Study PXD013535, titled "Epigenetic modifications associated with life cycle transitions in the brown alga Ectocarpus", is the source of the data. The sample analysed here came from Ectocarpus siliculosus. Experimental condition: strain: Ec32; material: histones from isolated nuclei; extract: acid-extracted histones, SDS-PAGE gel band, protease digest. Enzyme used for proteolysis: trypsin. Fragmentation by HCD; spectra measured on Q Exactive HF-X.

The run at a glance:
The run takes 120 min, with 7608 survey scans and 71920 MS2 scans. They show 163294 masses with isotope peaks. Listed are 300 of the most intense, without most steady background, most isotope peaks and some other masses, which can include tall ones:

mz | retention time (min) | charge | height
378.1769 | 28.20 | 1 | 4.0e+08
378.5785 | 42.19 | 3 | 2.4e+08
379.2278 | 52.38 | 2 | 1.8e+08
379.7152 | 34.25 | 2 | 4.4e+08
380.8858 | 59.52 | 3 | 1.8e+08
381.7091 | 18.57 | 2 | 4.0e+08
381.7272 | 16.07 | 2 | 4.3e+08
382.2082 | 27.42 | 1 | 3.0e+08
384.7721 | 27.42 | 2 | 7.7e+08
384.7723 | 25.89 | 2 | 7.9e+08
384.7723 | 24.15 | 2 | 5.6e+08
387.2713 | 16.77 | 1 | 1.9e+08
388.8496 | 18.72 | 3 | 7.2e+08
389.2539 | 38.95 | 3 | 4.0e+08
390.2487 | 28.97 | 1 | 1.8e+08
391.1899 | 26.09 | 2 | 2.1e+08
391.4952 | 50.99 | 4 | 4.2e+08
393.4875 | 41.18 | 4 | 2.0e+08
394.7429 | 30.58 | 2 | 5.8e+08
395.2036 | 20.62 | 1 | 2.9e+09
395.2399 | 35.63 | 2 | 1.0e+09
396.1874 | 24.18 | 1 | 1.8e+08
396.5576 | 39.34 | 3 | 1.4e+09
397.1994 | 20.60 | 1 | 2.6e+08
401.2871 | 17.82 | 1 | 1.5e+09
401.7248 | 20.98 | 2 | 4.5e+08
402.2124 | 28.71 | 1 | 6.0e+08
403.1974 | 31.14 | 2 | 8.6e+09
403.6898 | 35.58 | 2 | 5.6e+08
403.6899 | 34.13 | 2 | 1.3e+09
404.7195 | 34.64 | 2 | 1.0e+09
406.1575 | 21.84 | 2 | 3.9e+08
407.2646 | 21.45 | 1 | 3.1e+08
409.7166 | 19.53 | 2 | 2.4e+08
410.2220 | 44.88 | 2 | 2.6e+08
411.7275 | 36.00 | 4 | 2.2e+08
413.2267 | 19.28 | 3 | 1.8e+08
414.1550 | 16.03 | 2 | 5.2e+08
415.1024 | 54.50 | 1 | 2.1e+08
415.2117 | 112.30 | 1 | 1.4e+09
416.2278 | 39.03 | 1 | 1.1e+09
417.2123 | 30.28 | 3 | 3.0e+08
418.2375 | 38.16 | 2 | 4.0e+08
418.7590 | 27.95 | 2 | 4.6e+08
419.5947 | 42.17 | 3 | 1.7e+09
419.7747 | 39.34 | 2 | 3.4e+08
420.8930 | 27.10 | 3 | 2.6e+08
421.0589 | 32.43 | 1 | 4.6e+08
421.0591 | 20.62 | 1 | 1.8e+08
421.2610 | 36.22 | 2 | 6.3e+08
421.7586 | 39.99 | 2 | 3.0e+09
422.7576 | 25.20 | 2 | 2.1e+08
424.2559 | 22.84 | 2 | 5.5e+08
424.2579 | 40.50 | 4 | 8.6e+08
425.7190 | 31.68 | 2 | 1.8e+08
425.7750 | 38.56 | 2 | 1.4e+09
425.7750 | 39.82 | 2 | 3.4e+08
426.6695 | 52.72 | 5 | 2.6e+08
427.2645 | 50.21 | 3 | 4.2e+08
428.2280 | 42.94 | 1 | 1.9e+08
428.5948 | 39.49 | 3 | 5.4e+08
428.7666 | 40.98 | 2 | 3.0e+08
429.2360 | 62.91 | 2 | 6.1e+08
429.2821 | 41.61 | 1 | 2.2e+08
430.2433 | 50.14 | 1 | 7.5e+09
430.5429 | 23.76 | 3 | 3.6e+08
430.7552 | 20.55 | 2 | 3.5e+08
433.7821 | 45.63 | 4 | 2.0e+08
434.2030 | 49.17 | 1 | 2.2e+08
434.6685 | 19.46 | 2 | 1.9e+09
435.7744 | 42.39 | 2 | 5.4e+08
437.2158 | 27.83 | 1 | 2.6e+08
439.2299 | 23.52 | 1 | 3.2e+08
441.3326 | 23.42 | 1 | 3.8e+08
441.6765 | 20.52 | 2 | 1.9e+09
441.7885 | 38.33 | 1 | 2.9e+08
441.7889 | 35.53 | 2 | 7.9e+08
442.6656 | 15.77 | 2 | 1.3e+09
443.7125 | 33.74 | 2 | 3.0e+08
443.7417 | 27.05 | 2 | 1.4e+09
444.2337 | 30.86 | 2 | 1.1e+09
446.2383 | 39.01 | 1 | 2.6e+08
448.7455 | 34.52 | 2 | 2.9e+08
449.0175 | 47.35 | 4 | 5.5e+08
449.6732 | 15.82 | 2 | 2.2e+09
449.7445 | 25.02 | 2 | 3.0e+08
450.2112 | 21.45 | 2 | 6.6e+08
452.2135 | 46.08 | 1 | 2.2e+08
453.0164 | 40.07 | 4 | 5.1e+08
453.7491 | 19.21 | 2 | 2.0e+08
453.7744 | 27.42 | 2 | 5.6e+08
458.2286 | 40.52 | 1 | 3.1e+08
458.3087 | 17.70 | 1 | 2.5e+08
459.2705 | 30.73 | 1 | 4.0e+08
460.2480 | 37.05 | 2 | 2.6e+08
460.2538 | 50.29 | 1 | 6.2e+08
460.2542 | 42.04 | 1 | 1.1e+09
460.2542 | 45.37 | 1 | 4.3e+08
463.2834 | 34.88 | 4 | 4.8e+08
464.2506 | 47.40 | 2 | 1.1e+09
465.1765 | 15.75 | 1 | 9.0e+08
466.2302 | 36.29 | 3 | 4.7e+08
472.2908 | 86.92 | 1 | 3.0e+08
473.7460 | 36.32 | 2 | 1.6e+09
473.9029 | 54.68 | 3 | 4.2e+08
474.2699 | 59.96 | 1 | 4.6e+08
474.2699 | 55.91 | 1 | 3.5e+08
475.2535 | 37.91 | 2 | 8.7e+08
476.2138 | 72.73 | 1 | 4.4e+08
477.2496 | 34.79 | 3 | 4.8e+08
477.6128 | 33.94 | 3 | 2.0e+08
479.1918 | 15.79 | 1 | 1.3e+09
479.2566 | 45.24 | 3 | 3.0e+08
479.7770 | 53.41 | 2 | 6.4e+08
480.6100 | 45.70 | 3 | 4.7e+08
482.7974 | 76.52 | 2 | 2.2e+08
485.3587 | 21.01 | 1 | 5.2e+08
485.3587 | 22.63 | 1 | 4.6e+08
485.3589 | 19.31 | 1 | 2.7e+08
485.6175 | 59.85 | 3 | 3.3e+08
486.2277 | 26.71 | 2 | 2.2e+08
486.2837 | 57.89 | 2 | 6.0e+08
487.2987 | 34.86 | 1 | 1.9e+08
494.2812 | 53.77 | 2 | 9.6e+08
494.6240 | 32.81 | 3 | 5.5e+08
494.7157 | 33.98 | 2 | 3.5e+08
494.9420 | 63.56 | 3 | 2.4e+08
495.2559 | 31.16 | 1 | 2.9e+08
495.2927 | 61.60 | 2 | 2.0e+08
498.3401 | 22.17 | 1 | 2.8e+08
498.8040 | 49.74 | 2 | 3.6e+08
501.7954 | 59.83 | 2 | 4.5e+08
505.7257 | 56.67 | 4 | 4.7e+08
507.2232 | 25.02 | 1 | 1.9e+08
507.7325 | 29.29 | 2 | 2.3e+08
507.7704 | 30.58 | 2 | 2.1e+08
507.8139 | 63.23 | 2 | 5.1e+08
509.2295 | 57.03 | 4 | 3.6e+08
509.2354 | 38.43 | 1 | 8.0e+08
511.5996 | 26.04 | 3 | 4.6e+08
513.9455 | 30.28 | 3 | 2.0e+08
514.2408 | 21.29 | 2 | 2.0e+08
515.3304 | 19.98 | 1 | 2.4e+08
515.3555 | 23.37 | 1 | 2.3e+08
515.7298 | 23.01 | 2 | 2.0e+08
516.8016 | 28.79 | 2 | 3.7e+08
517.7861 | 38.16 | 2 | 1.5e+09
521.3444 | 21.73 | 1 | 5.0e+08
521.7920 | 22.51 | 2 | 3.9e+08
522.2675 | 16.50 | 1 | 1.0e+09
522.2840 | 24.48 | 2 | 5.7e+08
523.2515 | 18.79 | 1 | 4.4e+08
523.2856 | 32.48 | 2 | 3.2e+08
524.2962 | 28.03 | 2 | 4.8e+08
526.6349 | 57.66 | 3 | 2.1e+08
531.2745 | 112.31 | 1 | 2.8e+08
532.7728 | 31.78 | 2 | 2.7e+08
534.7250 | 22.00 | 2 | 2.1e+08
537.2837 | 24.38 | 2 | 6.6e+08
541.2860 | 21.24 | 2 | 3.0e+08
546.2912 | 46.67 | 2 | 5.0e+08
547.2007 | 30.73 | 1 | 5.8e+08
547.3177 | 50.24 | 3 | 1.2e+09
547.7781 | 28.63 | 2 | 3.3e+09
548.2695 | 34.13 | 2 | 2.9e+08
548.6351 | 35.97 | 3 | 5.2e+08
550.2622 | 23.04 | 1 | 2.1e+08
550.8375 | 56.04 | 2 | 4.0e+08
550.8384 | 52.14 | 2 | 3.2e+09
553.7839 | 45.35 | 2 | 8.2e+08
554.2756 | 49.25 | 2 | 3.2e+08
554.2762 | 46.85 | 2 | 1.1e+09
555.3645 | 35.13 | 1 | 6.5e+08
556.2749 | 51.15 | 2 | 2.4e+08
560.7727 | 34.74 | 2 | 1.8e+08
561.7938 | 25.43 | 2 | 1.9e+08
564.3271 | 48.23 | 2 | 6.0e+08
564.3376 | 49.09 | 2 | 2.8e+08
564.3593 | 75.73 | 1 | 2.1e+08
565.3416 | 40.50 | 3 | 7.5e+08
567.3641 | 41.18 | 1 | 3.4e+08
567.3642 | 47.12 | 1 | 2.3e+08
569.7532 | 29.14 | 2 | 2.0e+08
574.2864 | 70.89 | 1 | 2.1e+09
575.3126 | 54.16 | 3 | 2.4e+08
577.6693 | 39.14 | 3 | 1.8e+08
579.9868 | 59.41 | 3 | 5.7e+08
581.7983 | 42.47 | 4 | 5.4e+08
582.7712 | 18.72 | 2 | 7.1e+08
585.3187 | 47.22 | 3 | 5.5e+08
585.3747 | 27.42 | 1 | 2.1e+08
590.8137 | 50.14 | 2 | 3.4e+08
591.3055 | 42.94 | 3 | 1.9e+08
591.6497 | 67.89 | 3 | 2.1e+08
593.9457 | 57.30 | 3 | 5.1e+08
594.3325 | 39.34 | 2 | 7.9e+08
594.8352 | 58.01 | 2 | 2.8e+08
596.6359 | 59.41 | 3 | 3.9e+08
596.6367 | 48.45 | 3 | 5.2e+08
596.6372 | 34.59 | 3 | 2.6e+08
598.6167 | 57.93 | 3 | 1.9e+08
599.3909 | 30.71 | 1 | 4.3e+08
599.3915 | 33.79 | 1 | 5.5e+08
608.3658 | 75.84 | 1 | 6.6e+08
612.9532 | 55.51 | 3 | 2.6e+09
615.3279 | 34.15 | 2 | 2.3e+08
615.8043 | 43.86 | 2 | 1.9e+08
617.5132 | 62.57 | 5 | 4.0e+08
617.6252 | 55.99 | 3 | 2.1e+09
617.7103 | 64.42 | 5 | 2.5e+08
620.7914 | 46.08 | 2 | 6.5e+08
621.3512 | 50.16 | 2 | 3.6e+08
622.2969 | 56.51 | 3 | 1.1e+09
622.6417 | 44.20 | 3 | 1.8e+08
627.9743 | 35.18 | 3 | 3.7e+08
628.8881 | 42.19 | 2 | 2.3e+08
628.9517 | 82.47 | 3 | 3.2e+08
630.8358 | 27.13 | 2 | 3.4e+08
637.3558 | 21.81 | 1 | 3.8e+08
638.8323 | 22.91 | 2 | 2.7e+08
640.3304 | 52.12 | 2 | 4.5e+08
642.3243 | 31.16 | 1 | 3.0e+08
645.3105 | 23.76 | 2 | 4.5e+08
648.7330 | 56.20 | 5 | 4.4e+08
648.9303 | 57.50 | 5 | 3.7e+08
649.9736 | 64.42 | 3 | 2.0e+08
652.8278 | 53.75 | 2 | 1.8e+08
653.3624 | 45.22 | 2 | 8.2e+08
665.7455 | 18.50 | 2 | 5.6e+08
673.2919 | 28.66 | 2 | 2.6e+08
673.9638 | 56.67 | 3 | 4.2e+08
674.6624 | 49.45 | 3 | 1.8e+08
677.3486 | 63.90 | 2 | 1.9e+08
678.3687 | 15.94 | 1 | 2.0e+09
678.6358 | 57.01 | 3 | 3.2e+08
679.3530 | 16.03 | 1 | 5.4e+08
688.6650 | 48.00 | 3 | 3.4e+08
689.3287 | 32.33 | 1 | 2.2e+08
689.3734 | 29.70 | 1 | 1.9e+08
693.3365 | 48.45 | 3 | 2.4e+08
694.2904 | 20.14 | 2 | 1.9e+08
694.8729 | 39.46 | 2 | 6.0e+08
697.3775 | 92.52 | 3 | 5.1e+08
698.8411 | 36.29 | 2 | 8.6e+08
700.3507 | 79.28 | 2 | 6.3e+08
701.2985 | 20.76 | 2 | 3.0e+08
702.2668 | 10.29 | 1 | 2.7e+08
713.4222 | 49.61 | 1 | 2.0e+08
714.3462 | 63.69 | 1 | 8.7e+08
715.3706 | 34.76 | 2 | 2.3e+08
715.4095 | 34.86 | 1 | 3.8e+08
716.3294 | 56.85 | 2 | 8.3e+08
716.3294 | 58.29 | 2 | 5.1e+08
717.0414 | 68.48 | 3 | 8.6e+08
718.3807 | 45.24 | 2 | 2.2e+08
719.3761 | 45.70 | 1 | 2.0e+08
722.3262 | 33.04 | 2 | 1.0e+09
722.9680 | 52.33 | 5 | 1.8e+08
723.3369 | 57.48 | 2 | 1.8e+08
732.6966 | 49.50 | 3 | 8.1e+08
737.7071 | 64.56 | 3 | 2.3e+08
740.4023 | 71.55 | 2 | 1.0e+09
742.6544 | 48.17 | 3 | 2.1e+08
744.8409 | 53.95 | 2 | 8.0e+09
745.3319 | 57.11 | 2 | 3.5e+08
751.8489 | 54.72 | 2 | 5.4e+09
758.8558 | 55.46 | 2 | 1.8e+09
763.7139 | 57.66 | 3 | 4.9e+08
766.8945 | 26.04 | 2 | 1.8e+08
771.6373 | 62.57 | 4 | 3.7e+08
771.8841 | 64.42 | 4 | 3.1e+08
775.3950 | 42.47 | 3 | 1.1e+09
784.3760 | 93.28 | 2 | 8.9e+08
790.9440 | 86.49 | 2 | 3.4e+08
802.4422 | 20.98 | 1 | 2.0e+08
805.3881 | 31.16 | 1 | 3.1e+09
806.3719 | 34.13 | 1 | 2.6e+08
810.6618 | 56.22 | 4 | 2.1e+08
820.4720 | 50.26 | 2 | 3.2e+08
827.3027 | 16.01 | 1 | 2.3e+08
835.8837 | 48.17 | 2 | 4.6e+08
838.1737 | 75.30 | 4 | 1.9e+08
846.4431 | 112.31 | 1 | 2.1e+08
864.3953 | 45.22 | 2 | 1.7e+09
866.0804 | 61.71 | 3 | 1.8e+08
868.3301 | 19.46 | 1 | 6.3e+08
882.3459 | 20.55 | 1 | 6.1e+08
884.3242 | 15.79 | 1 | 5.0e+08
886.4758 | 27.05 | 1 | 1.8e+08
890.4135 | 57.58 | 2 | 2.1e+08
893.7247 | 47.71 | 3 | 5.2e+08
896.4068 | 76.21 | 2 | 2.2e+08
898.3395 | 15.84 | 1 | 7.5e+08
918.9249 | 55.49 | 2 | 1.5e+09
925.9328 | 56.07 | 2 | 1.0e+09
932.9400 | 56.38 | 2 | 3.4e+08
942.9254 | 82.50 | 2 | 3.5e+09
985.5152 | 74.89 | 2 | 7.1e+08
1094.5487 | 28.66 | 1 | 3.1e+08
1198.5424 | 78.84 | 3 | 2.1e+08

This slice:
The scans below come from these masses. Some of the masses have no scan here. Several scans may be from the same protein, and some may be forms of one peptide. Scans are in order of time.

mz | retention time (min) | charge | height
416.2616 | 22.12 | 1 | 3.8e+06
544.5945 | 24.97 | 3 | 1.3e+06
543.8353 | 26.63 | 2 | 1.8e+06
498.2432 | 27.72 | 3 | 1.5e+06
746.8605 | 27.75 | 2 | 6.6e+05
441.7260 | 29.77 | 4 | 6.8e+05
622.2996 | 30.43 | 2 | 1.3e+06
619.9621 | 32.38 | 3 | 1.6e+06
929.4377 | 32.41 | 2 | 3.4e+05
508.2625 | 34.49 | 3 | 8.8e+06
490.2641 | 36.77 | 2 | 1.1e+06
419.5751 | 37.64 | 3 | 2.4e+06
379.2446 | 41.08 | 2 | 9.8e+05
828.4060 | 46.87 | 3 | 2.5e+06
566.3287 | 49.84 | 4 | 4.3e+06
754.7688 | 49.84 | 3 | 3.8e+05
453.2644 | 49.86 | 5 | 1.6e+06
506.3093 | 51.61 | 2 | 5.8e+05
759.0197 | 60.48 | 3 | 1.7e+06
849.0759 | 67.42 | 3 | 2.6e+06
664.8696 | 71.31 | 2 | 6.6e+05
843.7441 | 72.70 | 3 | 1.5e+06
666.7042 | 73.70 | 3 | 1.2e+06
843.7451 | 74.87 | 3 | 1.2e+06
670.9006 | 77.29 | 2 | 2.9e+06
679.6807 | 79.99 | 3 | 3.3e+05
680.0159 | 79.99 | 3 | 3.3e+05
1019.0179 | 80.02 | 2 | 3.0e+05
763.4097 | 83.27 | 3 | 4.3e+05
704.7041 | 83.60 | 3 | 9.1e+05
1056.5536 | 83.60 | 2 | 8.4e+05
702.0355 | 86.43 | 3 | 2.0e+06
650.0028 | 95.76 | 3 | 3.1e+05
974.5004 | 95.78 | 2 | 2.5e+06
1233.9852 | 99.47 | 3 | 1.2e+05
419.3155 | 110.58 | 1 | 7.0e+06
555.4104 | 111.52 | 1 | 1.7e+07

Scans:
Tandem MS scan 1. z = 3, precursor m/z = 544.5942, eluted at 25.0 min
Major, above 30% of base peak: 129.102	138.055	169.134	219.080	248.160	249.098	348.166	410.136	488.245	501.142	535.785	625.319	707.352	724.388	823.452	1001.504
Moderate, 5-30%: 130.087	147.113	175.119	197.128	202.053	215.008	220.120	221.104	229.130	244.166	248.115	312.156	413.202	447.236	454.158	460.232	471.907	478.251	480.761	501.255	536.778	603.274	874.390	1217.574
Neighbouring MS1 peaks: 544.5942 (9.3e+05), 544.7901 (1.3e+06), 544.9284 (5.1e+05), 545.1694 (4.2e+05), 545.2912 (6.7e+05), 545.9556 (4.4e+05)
Best candidate: AM(ox)PVDTPTGDAAGKER
ID confidence: moderate
Also possible: none close
From: AAA+ ATPase domain-containing protein (Esi_0079_0040, D7G6R8), if the peptide is right
Peak labels:
175.119  y1
219.080  b2
471.907  y14^3
501.255  y10^2
707.352  y14^2
1001.504  y10
1217.574  y12

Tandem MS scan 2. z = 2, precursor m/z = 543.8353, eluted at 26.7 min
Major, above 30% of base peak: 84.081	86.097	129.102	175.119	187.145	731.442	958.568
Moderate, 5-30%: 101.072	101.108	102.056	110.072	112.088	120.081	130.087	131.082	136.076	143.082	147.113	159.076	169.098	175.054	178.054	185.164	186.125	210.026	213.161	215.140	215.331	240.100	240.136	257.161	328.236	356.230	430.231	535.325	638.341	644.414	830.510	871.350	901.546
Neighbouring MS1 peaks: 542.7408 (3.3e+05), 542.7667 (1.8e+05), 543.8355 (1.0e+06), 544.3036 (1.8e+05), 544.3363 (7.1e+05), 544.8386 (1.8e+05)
Best candidate: KGK(me)NVEAAKK
ID confidence: weak
Also possible: KGKNVEAAK(me)K - very weak
Same sequence; the site is what is uncertain.
From: CobW C-terminal domain-containing protein (Esi_0261_0010, D7FTX3), if the peptide is right
Peak labels (best match):
84.081  immonium K-NH3
101.108  a1
102.056  immonium E
129.102  y1-H2O
130.087  y1-NH3
147.113  y1
169.098  b2-NH3
186.125  b2
328.236  b3
535.325  precursor-NH3^2
901.546  y8
958.568  y9

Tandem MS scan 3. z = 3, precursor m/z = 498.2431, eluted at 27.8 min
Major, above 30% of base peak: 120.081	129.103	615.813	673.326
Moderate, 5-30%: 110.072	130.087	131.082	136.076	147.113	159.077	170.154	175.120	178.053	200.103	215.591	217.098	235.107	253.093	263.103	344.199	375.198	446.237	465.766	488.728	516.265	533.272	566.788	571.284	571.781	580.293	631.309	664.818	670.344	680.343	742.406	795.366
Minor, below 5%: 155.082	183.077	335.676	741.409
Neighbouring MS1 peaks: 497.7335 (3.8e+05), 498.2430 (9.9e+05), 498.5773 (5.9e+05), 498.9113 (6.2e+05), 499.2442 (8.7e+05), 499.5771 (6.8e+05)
Best candidate: FDAQTGADREVQR
ID confidence: strong
Also possible: none close
From: AAA+ ATPase domain-containing protein (Esi_0079_0040, D7G6R8)
Peak labels:
120.081  immonium F
131.082  int TG-CO
159.077  int TG
175.120  y1
200.103  int AQ
235.107  a2
263.103  b2
344.199  y5^2
516.265  y9^2
571.284  y10-H2O^2
571.781  y10-NH3^2
580.293  y10^2
615.813  y11^2
664.818  y12-NH3^2
673.326  y12^2

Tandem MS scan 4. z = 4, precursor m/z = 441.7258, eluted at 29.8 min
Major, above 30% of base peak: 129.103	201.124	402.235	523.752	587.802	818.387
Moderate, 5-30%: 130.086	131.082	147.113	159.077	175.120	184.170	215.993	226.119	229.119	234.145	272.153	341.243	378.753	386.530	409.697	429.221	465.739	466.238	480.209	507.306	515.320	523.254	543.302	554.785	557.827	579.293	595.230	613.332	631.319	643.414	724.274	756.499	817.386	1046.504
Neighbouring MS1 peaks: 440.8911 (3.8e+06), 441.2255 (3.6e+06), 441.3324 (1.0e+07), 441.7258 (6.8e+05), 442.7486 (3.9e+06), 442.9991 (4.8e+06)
Best candidate: KSPTNATAFDVTEPASK
ID confidence: moderate
Also possible: none close
From: Nudix hydrolase domain-containing protein (Esi_0042_0020, D7G0V2), if the peptide is right
Peak labels:
129.103  y1-H2O
130.086  y1-NH3
147.113  y1
234.145  y2
402.235  y4
523.752  y10-H2O^2
818.387  y16^2
1046.504  y10-H2O

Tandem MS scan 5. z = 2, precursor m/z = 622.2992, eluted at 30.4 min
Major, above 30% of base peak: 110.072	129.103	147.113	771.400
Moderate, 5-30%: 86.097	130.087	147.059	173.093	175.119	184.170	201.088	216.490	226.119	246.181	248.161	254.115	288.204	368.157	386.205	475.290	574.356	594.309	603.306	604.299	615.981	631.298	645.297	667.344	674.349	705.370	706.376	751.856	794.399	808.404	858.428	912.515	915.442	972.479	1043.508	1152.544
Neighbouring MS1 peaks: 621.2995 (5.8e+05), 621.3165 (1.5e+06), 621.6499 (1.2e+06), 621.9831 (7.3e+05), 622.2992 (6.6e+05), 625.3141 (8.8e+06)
Best candidate: EAAGGSPAADEIR
ID confidence: very strong
Also possible: none close
From: Uncharacterized protein (Esi_0521_0005, D7G3Q8)
Peak labels:
86.097  immonium L/I
173.093  a2
175.119  y1
201.088  b2
254.115  b3-H2O
288.204  y2
368.157  b5-H2O
386.205  y7^2
603.306  y5
674.349  y6
771.400  y7
858.428  y8
972.479  y10
1043.508  y11

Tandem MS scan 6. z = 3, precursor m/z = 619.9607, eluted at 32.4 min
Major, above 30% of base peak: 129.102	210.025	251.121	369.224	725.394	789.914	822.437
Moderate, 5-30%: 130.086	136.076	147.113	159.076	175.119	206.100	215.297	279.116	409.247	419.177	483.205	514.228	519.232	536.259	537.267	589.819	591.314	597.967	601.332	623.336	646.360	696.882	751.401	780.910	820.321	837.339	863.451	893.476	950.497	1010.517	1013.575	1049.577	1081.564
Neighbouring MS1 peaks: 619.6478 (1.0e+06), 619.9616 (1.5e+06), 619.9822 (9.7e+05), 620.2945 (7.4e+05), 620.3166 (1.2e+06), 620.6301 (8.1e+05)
Best candidate: QHQAAADDAGAAQDVYVK
ID confidence: very strong
Also possible: none close
From: AAA+ ATPase domain-containing protein (Esi_0079_0040, D7G6R8)
Peak labels:
129.102  y1-H2O
130.086  y1-NH3
136.076  immonium Y
147.113  y1
409.247  y3
419.177  b8^2
483.205  b10^2
519.232  b5-NH3
536.259  b5
623.336  y5
751.401  y6
820.321  b8-NH3
822.437  y7
837.339  b8
893.476  y8
950.497  y9

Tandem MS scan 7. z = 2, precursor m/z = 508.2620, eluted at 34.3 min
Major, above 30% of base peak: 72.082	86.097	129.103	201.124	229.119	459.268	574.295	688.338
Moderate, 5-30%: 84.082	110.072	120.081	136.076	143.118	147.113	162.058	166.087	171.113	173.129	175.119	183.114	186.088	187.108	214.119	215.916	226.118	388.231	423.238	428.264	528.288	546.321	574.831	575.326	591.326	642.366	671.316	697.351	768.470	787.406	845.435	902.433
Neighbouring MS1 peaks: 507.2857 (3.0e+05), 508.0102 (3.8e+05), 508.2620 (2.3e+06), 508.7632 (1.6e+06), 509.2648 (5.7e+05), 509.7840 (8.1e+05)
Best candidate: none found

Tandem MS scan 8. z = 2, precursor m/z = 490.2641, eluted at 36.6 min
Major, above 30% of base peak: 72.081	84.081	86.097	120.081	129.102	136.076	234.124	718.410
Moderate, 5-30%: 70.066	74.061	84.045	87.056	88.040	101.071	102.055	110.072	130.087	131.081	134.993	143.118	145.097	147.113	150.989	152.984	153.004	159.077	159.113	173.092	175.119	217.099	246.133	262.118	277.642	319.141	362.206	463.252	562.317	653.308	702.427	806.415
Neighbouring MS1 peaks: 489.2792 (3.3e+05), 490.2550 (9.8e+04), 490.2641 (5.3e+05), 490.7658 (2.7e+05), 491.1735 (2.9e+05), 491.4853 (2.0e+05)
Best candidate: NFGVVTSAGK
ID confidence: very strong
Also possible: none close
From: Glutathione reductase (Esi_0119_0001, D7FI97)
Peak labels:
72.081  immonium V
74.061  immonium T
84.081  immonium K-NH3
87.056  a1
120.081  immonium F
129.102  y1-H2O
130.087  y1-NH3
147.113  y1
234.124  a2
262.118  b2
319.141  b3
362.206  y4
463.252  y5
562.317  y6
718.410  y8

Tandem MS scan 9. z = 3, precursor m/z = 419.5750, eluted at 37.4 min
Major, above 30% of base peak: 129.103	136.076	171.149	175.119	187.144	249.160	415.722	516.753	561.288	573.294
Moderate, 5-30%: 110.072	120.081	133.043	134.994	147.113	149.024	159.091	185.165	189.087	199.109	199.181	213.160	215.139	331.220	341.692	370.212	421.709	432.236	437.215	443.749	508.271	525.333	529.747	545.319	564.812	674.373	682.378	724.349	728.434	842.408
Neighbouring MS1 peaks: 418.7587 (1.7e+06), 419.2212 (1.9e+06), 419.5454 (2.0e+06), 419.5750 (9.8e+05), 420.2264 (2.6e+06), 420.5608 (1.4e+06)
Best candidate: KIEFPVPDRR
ID confidence: very strong
Also possible: none close
From: AAA+ ATPase domain-containing protein (Esi_0079_0040, D7G6R8)
Peak labels:
120.081  immonium F
175.119  y1
331.220  y2
370.212  y6^2
443.749  y7^2
508.271  y8^2
564.812  y9^2
Likely also present: VVSEC(cam)HLAWR (3+, m/z 419.55): y3 432.236, y4 545.319, y5 682.378, y6 842.408

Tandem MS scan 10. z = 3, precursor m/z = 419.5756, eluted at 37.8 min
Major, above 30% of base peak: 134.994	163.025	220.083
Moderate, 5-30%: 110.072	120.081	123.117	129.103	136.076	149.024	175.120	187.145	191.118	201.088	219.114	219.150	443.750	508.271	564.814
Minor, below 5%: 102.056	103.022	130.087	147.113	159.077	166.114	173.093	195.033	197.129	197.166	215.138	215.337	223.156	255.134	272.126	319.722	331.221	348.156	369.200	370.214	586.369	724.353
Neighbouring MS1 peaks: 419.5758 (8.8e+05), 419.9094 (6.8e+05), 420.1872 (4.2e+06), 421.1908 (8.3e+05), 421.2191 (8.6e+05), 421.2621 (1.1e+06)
The same precursor as scan 9 and at about the same time. Recurring here: scan 9's y1, y2, y6^2, y7^2, y8^2 and y9^2.
Best candidate: KIEFPVPDRR
ID confidence: very strong
Also possible: none close
From: AAA+ ATPase domain-containing protein (Esi_0079_0040, D7G6R8)
Peak labels:
102.056  immonium E
120.081  immonium F
166.114  y2^2
175.120  y1
331.221  y2
370.214  y6^2
443.750  y7^2
508.271  y8^2
564.814  y9^2

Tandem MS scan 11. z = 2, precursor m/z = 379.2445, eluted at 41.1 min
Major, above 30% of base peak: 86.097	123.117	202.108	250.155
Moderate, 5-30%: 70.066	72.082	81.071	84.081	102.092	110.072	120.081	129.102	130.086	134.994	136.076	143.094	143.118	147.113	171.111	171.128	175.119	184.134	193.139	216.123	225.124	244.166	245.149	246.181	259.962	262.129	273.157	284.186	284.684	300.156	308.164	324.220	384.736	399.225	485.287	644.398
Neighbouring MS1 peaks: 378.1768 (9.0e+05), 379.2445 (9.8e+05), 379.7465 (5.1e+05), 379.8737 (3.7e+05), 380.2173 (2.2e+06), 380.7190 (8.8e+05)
Best candidate: LGELVVK
ID confidence: strong
Also possible: none close
From: Uncharacterized protein (Esi_0016_0201, D7FLP8)
Peak labels:
72.082  immonium V
84.081  immonium K-NH3
86.097  immonium L/I
129.102  y1-H2O
130.086  y1-NH3
143.118  a2
147.113  y1
171.111  b2
246.181  y2
300.156  b3
399.225  int GELV
644.398  y6

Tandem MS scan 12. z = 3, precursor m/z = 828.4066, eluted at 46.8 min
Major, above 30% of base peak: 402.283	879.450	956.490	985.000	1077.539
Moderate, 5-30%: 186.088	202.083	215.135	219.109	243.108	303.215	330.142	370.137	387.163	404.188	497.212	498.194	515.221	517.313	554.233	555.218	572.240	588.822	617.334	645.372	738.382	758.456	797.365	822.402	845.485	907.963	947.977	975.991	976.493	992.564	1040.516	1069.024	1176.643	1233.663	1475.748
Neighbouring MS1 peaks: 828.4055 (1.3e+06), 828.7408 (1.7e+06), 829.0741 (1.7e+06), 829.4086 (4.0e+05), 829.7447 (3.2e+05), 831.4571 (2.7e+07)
Best candidate: SGGQGQGPGPGQGGQGPSFSLQDVRK
ID confidence: very strong
Also possible: none close
From: RRM domain-containing protein (Esi_0144_0071, D7FKJ7)
Peak labels:
186.088  int GQ
202.083  b3
243.108  int GGQ
303.215  y2
330.142  b4
370.137  b5-NH3
387.163  b5
402.283  y3
497.212  b6-H2O
498.194  b6-NH3
515.221  b6
517.313  y4
554.233  b7-H2O
555.218  b7-NH3
572.240  b7
588.822  y10^2
617.334  y11^2
645.372  y5
738.382  y14^2
758.456  y6
822.402  precursor-H2O^3
845.485  y7
879.450  y17^2
907.963  y18^2
947.977  y19-NH3^2
956.490  y19^2
975.991  y20-H2O^2
976.493  y20-NH3^2
985.000  y20^2
992.564  y8
1040.516  y21-NH3^2
1069.024  y22-NH3^2
1077.539  y22^2
1176.643  y10
1233.663  y11
1475.748  y14

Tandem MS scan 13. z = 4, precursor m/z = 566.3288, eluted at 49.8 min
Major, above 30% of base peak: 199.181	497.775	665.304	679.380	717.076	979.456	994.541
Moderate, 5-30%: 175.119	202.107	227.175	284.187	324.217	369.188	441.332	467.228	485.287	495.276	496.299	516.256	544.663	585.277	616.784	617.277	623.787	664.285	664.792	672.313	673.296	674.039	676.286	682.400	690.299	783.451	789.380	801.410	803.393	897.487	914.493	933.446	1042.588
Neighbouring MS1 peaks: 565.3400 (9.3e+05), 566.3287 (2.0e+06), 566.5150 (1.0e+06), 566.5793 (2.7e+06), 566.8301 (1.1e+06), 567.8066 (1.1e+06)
Best candidate: ILSTLDREVLKPNTSVALHR
ID confidence: strong
Also possible: none close
From: AAA+ ATPase domain-containing protein (Esi_0079_0040, D7G6R8)
Peak labels:
175.119  y1
199.181  a2
227.175  b2
496.299  y4
497.775  y9^2
679.380  y18^3
682.400  y6
717.076  y19^3
783.451  y7
897.487  y8
994.541  y9

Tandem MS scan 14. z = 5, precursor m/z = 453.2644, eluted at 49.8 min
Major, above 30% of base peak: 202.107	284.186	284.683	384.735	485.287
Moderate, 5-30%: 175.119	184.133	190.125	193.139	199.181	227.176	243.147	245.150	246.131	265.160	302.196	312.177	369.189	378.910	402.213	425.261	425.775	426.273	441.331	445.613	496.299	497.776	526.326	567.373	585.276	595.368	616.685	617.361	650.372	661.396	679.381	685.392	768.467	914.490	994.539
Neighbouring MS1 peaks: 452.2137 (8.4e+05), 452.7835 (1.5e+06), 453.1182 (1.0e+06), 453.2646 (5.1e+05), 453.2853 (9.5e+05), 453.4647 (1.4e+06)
The same neutral mass as scan 13, in a different charge state and at about the same time. Recurring here: scan 13's b2, y1, y4, y9, y9^2 and y18^3.
Best candidate: ILSTLDREVLKPNTSVALHR
ID confidence: strong
Also possible: none close
From: AAA+ ATPase domain-containing protein (Esi_0079_0040, D7G6R8)
Peak labels:
175.119  y1
199.181  a2
227.176  b2
312.177  y2
425.261  y3
496.299  y4
497.776  y9^2
595.368  y5
616.685  y16^3
650.372  y17^3
679.381  y18^3
994.539  y9

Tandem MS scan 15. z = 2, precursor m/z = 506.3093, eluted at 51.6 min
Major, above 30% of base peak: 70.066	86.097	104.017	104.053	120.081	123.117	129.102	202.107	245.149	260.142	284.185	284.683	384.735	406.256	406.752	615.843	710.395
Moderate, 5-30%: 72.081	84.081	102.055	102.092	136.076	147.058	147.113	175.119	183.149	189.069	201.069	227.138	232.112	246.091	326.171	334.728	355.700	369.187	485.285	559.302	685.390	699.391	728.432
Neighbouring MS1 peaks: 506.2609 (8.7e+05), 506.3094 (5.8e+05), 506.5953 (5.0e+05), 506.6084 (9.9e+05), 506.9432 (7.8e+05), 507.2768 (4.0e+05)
Best candidate: unidentified

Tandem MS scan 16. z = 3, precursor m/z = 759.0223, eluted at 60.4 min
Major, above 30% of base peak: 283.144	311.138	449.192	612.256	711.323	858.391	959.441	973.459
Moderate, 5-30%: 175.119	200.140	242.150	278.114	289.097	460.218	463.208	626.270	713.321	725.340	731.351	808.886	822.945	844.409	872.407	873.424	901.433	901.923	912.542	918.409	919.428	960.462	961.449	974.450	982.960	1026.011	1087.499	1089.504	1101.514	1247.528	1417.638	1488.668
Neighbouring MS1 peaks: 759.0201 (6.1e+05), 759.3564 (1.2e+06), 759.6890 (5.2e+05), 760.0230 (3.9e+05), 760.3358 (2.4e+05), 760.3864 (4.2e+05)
Best candidate: no peptide assigned

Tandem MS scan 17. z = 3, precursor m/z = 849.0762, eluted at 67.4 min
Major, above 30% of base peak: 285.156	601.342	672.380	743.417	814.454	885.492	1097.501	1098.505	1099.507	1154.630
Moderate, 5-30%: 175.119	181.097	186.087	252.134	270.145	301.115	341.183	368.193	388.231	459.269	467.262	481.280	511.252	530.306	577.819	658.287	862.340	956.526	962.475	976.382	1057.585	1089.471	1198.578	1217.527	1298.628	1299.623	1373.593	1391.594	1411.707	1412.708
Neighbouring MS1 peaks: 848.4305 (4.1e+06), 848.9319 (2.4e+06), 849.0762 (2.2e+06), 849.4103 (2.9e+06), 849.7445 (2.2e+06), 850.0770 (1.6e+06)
Best candidate: AGGDPIM(ox)GM(ox)GGIQSSPTAAAAAAAAAAAR
ID confidence: very strong
Also possible: none close
From: RRM domain-containing protein (Esi_0144_0071, D7FKJ7)
Peak labels:
175.119  y1
186.087  b3
252.134  int PTA-H2O
270.145  int PTA
285.156  int AAAA
301.115  b4
341.183  int PTAA
388.231  y4
459.269  y5
511.252  b6
530.306  y6
577.819  y14^2
601.342  y7
658.287  b7
672.380  y8
743.417  y9
814.454  y10
862.340  b9
885.492  y11
956.526  y12
976.382  b11
1057.585  y13
1089.471  b12
1154.630  y14
1217.527  b13
1373.593  b15-H2O
1391.594  b15

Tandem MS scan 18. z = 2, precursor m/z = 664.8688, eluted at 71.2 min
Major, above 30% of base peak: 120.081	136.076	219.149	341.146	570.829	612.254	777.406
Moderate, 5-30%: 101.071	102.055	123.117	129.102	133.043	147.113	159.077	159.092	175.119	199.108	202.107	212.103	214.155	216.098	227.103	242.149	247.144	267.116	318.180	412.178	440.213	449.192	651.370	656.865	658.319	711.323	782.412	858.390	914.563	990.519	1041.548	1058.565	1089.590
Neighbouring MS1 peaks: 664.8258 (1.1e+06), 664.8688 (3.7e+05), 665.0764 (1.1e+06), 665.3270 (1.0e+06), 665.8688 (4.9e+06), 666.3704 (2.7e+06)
Best candidate: STPELVDVLVEK
ID confidence: strong
Also possible: none close
From: fumarate reductase (NADH) (FRD, D7FSV9)
Peak labels:
102.055  immonium E
129.102  y1-H2O
147.113  y1
570.829  y10^2
914.563  y8

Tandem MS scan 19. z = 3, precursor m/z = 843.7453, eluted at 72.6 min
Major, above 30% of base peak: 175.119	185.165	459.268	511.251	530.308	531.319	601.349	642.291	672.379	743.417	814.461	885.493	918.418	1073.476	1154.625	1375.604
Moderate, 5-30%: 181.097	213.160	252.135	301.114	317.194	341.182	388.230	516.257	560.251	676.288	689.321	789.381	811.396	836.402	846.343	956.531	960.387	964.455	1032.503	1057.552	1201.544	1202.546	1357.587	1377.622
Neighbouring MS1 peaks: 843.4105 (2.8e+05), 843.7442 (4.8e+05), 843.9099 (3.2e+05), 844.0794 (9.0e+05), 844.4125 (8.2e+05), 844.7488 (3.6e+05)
Relative to scan 17, this peptide measures about 15.99 Da lighter. The peaks in common include scan 17's y6, y7, y8, y9, y10, y11, y12 and y14. Shifted by that mass: scan 17's b7 to 642.291, b9 to 846.343, b11 to 960.387, b12 to 1073.476, b13 to 1201.544.
Best candidate: AGGDPIMGM(ox)GGIQSSPTAAAAAAAAAAAR
ID confidence: strong
Also possible: AGGDPIM(ox)GMGGIQSSPTAAAAAAAAAAAR - very weak
Same sequence; the site is what is uncertain.
From: RRM domain-containing protein (Esi_0144_0071, D7FKJ7)
Peak labels (best match):
175.119  y1
301.114  b4
317.194  y3
341.182  int PTAA
388.230  y4
459.268  y5
511.251  b6
530.308  y6
601.349  y7
642.291  b7
672.379  y8
743.417  y9
814.461  y10
846.343  b9
885.493  y11
956.531  y12
960.387  b11
1073.476  b12
1154.625  y14
1201.544  b13
1202.546  b13 13C
1357.587  b15-H2O
1375.604  b15

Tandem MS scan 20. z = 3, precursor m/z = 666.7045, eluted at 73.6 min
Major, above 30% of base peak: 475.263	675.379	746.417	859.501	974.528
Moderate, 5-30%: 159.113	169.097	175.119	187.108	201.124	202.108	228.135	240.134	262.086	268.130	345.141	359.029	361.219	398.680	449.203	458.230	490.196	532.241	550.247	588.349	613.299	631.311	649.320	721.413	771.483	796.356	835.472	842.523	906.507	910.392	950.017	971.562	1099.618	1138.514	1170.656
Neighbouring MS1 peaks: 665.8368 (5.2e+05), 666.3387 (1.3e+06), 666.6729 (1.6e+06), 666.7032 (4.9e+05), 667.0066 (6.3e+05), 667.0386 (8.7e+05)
Best candidate: VSAADISAIAQEAGLQAVRK
ID confidence: strong
Also possible: none close
From: AAA+ ATPase domain-containing protein (Esi_0079_0040, D7G6R8)
Peak labels:
159.113  a2
169.097  b2-H2O
187.108  b2
240.134  b3-H2O
721.413  y14^2
771.483  y7
835.472  y16^2
842.523  y8
906.507  y18^2
950.017  y19^2
971.562  y9
1099.618  y10
1170.656  y11

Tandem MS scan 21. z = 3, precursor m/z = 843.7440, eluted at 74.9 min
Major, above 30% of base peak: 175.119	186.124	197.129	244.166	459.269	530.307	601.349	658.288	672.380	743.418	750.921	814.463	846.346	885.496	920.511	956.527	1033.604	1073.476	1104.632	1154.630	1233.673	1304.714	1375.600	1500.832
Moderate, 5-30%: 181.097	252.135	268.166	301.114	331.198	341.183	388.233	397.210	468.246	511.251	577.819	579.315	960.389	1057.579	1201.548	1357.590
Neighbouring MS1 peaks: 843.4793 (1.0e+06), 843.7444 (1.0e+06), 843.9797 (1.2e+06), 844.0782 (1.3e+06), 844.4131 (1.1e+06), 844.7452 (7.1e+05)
Same precursor as scan 19, but 2 min later. A modification may sit on another residue here, which would move the fragments between the two sites. The peaks in common include scan 19's y6, y7, y8, y9, y10, y11, y12 and y14.
Best candidate: AGGDPIM(ox)GMGGIQSSPTAAAAAAAAAAAR
ID confidence: strong
Also possible: AGGDPIMGM(ox)GGIQSSPTAAAAAAAAAAAR - very weak
Same sequence; the site is what is uncertain.
From: RRM domain-containing protein (Esi_0144_0071, D7FKJ7)
Peak labels (best match):
175.119  y1
301.114  b4
341.183  int PTAA
388.233  y4
459.269  y5
511.251  b6
530.307  y6
577.819  y14^2
601.349  y7
658.288  b7
672.380  y8
743.418  y9
814.463  y10
846.346  b9
885.496  y11
956.527  y12
960.389  b11
1057.579  y13
1073.476  b12
1154.630  y14
1201.548  b13
1357.590  b15-H2O
1375.600  b15
Likely also present: GKPVAEAIDLLTFSPK (2+, m/z 843.48): b2 186.124, y2 244.166, y3 331.198, y5 579.315, y8 920.511, y10 1104.632, y11 1233.673, y12 1304.714, y14 1500.832

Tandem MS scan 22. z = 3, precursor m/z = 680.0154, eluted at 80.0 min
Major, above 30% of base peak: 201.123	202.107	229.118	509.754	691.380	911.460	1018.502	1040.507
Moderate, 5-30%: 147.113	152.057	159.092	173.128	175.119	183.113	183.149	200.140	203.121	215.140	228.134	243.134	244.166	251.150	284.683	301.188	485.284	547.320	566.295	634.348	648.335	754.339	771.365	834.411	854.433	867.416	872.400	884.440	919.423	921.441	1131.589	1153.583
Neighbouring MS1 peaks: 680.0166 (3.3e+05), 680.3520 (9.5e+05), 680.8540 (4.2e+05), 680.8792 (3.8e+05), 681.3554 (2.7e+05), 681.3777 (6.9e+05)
Best candidate: NLGNSGVEIIEGYGSFVGPK selected as M+1
ID confidence: very strong
Also possible: none close
From: Glutathione reductase (Esi_0119_0001, D7FI97)
Peak labels:
147.113  y1
200.140  a2
228.134  b2
244.166  y2
301.188  y3
547.320  y5
634.348  y6
691.380  y7
754.339  b8-NH3
771.365  b8
854.433  y8
867.416  b9-NH3
884.440  b9
911.460  y9
1040.507  y10
1153.583  y11

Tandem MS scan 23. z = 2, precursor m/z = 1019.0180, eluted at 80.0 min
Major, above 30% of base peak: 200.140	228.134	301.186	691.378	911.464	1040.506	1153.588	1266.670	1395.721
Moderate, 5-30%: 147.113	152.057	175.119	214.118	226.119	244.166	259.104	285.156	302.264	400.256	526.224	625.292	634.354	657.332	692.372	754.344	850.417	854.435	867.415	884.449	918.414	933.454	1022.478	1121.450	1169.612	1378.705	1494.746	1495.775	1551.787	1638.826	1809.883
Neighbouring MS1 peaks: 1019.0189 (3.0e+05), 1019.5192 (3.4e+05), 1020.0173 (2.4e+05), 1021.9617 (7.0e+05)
Best candidate: NLGNSGVEIIEGYGSFVGPK
ID confidence: very strong
Also possible: none close
From: Glutathione reductase (Esi_0119_0001, D7FI97)
Peak labels:
147.113  y1
200.140  a2
228.134  b2
244.166  y2
259.104  int GNS
285.156  b3
301.186  y3
400.256  y4
526.224  b6-NH3
625.292  b7-NH3
634.354  y6
691.378  y7
754.344  b8-NH3
854.435  y8
867.415  b9-NH3
884.449  b9
911.464  y9
1040.506  y10
1153.588  y11
1266.670  y12
1378.705  y13-NH3
1395.721  y13
1551.787  y15
1638.826  y16
1809.883  y18

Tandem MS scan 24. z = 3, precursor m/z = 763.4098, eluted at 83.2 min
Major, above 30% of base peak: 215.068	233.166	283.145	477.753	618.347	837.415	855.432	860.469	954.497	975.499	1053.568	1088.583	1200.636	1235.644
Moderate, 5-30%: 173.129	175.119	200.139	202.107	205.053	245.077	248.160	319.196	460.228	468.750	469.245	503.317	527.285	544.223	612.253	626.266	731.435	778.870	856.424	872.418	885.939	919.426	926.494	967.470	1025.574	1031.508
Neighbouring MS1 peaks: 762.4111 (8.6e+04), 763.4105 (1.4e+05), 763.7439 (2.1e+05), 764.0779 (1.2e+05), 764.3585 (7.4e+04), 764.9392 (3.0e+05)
Best candidate: LARENSPSVVFIDEIDAIATK
ID confidence: very strong
Also possible: none close
From: AAA+ ATPase domain-containing protein (Esi_0079_0040, D7G6R8)
Peak labels:
245.077  int DE
248.160  y2
319.196  y3
468.750  b9-H2O^2
469.245  b9-NH3^2
477.753  b9^2
503.317  y5
527.285  b10^2
618.347  y6
731.435  y7
837.415  b8-H2O
855.432  b8
860.469  y8
954.497  b9
975.499  y9
1025.574  a10
1053.568  b10
1088.583  y10
1200.636  b11
1235.644  y11

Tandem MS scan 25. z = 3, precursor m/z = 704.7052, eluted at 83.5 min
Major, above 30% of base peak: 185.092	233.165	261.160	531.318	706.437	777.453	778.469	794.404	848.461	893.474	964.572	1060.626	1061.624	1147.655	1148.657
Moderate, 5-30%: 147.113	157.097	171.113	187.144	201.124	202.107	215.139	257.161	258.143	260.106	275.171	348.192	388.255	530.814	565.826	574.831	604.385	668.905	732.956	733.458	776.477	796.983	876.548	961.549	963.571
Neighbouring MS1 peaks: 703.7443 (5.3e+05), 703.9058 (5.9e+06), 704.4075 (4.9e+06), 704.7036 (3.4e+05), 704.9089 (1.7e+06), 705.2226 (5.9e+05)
Best candidate: AVANATSASFISVVGSEFVQK
ID confidence: strong
Also possible: none close
From: AAA+ ATPase domain-containing protein (Esi_0079_0040, D7G6R8)
Peak labels:
147.113  y1
171.113  b2
257.161  y2-H2O
258.143  y2-NH3
261.160  y4^2
275.171  y2
794.404  y7
893.474  y8

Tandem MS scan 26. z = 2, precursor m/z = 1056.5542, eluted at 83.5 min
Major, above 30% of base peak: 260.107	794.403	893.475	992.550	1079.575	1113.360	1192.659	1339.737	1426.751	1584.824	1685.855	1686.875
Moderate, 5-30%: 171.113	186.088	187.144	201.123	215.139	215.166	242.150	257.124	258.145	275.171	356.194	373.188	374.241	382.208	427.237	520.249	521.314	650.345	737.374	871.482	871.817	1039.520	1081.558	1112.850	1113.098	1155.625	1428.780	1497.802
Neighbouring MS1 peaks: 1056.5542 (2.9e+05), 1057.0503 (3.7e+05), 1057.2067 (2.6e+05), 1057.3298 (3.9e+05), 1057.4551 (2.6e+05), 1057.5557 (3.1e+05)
The same neutral mass as scan 25, at another charge and at about the same time. Recurring here: scan 25's b2, y2, y7 and y8.
Best candidate: AVANATSASFISVVGSEFVQK
ID confidence: very strong
Also possible: none close
From: AAA+ ATPase domain-containing protein (Esi_0079_0040, D7G6R8)
Peak labels:
171.113  b2
186.088  int AN
201.123  int IS
242.150  b3
257.124  int ANA
258.145  y2-NH3
275.171  y2
356.194  b4
374.241  y3
427.237  b5
521.314  y4
650.345  y5
737.374  y6
794.403  y7
893.475  y8
992.550  y9
1079.575  y10
1192.659  y11
1339.737  y12
1426.751  y13
1497.802  y14
1584.824  y15
1685.855  y16

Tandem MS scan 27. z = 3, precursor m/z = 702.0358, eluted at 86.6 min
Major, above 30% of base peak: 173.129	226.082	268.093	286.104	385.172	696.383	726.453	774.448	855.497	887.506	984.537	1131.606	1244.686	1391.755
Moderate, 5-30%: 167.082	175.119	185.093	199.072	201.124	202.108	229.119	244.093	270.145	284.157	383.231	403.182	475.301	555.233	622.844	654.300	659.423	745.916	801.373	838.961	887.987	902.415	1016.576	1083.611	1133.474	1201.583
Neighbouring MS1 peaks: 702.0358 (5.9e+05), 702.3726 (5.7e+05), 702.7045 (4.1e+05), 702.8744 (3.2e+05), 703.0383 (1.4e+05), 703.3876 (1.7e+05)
Best candidate: ENSPSVVFIDEIDAIATKR
ID confidence: very strong
Also possible: none close
From: AAA+ ATPase domain-containing protein (Esi_0079_0040, D7G6R8)
Peak labels:
167.082  int SP-H2O
175.119  y1
185.093  int SP
201.124  int ID-CO
226.082  b2-H2O
229.119  int ID
244.093  b2
383.231  int PSVV
475.301  y4
622.844  y11^2
659.423  y6
696.383  y12^2
745.916  y13^2
774.448  y7
838.961  y15^2
1016.576  y9
1131.606  y10
1244.686  y11
1391.755  y12

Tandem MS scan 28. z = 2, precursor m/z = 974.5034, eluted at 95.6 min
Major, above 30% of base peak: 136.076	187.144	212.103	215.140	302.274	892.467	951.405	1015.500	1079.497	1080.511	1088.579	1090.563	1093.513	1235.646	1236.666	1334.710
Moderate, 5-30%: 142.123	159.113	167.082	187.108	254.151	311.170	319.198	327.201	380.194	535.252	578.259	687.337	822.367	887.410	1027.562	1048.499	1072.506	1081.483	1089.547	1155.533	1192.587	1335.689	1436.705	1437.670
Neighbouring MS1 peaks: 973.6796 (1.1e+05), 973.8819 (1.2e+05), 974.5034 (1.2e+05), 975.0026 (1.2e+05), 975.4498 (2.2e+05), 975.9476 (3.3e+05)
Compared with scan 27, this peptide measures about 156.09 Da lighter. Moved by the same mass: scan 27's y4 to 319.198 (y3 here), y11 to 1088.579 (y10 here), y12 to 1235.646 (y11 here).
Best candidate: ENSPSVVFIDEIDAIATK
ID confidence: weak
Also possible: none close
From: AAA+ ATPase domain-containing protein (Esi_0079_0040, D7G6R8), if the peptide is right
Peak labels:
319.198  y3
1088.579  y10
1235.646  y11
1334.710  y12

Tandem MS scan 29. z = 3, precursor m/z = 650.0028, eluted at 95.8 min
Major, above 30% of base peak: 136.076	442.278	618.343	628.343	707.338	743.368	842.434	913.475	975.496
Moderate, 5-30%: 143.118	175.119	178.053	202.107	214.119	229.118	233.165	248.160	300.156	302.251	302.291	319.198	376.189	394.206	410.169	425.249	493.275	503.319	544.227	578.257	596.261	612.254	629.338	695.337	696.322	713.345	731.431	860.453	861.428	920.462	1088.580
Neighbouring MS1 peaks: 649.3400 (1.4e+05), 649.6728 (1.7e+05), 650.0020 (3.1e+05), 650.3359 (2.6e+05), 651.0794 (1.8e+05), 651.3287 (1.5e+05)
Against scan 27, the neutral mass is about 156.10 Da lighter. Moved by the same mass: scan 27's y4 to 319.198 (y3 here), y6 to 503.319 (y5 here), y7 to 618.343 (y6 here), y10 to 975.496 (y9 here), y11 to 1088.580 (y10 here).
Best candidate: ENSPSVVFIDEIDAIATK
ID confidence: strong
Also possible: none close
From: AAA+ ATPase domain-containing protein (Esi_0079_0040, D7G6R8)
Peak labels:
248.160  y2
300.156  int IDA
319.198  y3
376.189  int FID
410.169  b4-H2O
503.319  y5
596.261  b6-H2O
618.343  y6
695.337  b7-H2O
696.322  b7-NH3
713.345  b7
731.431  y7
975.496  y9
1088.580  y10

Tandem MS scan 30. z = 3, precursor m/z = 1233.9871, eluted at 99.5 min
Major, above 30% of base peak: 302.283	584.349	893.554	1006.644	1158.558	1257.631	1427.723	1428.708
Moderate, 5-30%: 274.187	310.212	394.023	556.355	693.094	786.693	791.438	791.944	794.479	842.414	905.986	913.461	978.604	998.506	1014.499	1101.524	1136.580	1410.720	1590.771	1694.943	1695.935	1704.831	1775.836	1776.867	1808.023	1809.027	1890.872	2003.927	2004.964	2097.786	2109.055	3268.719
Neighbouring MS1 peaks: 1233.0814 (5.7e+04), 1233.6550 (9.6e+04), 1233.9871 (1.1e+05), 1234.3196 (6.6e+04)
Best candidate: RIQSVPLVIGQFNEIIDANYGIVGSTAGSNYFVR selected as M+2
ID confidence: very strong
Also possible: none close
From: AAA+ ATPase domain-containing protein (Esi_0079_0040, D7G6R8)
Peak labels:
274.187  y2
310.212  int VPL
556.355  a5
584.349  b5
791.438  b14^2
791.944  b14^2 13C
794.479  b7
842.414  y7
893.554  b8
913.461  y8
1006.644  b9
1014.499  y9
1101.524  y10
1158.558  y11
1257.631  y12
1410.720  y14-NH3
1427.723  y14
1590.771  y15
1694.943  b15
1695.935  b15 13C
1704.831  y16
1775.836  y17
1808.023  b16
1809.027  b16 13C
1890.872  y18

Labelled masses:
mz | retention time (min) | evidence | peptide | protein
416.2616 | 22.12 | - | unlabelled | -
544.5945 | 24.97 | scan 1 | AM(ox)PVDTPTGDAAGKER (uncertain) | AAA+ ATPase domain-containing protein (D7G6R8), if the peptide is right
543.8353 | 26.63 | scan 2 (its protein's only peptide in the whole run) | KGK(me)NVEAAKK (uncertain) | CobW C-terminal domain-containing protein (D7FTX3), if the peptide is right (rests on one peptide)
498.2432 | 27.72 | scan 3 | FDAQTGADREVQR | AAA+ ATPase domain-containing protein (D7G6R8)
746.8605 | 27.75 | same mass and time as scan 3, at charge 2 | FDAQTGADREVQR | AAA+ ATPase domain-containing protein (D7G6R8)
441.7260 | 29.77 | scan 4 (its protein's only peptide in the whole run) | KSPTNATAFDVTEPASK (uncertain) | Nudix hydrolase domain-containing protein (D7G0V2), if the peptide is right (rests on one peptide)
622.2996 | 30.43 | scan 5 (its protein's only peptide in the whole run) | EAAGGSPAADEIR | Uncharacterized protein (D7G3Q8) (rests on one peptide)
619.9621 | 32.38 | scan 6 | QHQAAADDAGAAQDVYVK | AAA+ ATPase domain-containing protein (D7G6R8)
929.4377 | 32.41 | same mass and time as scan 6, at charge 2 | QHQAAADDAGAAQDVYVK | AAA+ ATPase domain-containing protein (D7G6R8)
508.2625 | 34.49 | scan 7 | unlabelled | -
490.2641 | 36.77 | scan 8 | NFGVVTSAGK | Glutathione reductase (D7FI97)
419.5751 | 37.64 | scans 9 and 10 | KIEFPVPDRR | AAA+ ATPase domain-containing protein (D7G6R8)
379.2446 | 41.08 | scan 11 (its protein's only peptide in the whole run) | LGELVVK | Uncharacterized protein (D7FLP8) (rests on one peptide)
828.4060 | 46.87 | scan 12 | SGGQGQGPGPGQGGQGPSFSLQDVRK | RRM domain-containing protein (D7FKJ7)
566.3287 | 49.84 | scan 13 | ILSTLDREVLKPNTSVALHR | AAA+ ATPase domain-containing protein (D7G6R8)
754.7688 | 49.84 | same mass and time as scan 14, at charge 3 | ILSTLDREVLKPNTSVALHR | AAA+ ATPase domain-containing protein (D7G6R8)
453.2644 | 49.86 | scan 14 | ILSTLDREVLKPNTSVALHR | AAA+ ATPase domain-containing protein (D7G6R8)
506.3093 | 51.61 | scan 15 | unlabelled | -
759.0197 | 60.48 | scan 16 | unlabelled | -
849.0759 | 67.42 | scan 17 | AGGDPIM(ox)GM(ox)GGIQSSPTAAAAAAAAAAAR | RRM domain-containing protein (D7FKJ7)
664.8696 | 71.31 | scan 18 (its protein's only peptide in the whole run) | STPELVDVLVEK | FRD (rests on one peptide)
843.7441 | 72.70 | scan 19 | AGGDPIMGM(ox)GGIQSSPTAAAAAAAAAAAR (site uncertain) | RRM domain-containing protein (D7FKJ7)
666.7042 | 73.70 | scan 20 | VSAADISAIAQEAGLQAVRK | AAA+ ATPase domain-containing protein (D7G6R8)
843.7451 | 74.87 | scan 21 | AGGDPIM(ox)GMGGIQSSPTAAAAAAAAAAAR (site uncertain) | RRM domain-containing protein (D7FKJ7)
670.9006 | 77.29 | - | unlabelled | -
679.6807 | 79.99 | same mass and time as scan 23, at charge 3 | NLGNSGVEIIEGYGSFVGPK | Glutathione reductase (D7FI97)
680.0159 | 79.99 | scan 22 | NLGNSGVEIIEGYGSFVGPK selected as M+1 | Glutathione reductase (D7FI97)
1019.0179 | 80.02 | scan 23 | NLGNSGVEIIEGYGSFVGPK | Glutathione reductase (D7FI97)
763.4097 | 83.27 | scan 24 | LARENSPSVVFIDEIDAIATK | AAA+ ATPase domain-containing protein (D7G6R8)
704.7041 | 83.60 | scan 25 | AVANATSASFISVVGSEFVQK | AAA+ ATPase domain-containing protein (D7G6R8)
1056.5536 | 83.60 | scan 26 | AVANATSASFISVVGSEFVQK | AAA+ ATPase domain-containing protein (D7G6R8)
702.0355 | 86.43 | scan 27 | ENSPSVVFIDEIDAIATKR | AAA+ ATPase domain-containing protein (D7G6R8)
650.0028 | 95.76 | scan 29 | ENSPSVVFIDEIDAIATK | AAA+ ATPase domain-containing protein (D7G6R8)
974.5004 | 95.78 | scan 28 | ENSPSVVFIDEIDAIATK (uncertain) | AAA+ ATPase domain-containing protein (D7G6R8), if the peptide is right
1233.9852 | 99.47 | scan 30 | RIQSVPLVIGQFNEIIDANYGIVGSTAGSNYFVR selected as M+2 | AAA+ ATPase domain-containing protein (D7G6R8)
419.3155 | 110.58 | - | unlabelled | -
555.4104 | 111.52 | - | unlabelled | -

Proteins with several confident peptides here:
- Scans 3, 6, 9, 10, 13, 14, 20, 24, 25, 26, 27, 29 and 30: 10 peptides of AAA+ ATPase domain-containing protein (Esi_0079_0040, D7G6R8). These scans cover residues 24-41, 79-132, 214-234, 249-283, 326-335 and 366-385 of its 415 residues. Scans 1 and 28 may belong here too.
- Scans 8, 22 and 23: 2 peptides of Glutathione reductase (Esi_0119_0001, D7FI97). These scans cover residues 128-137 and 161-180 of its 229 residues.
- Scans 12, 17, 19 and 21: 2 peptides of RRM domain-containing protein (Esi_0144_0071, D7FKJ7). These scans cover residues 288-316 and 400-425 of its 434 residues.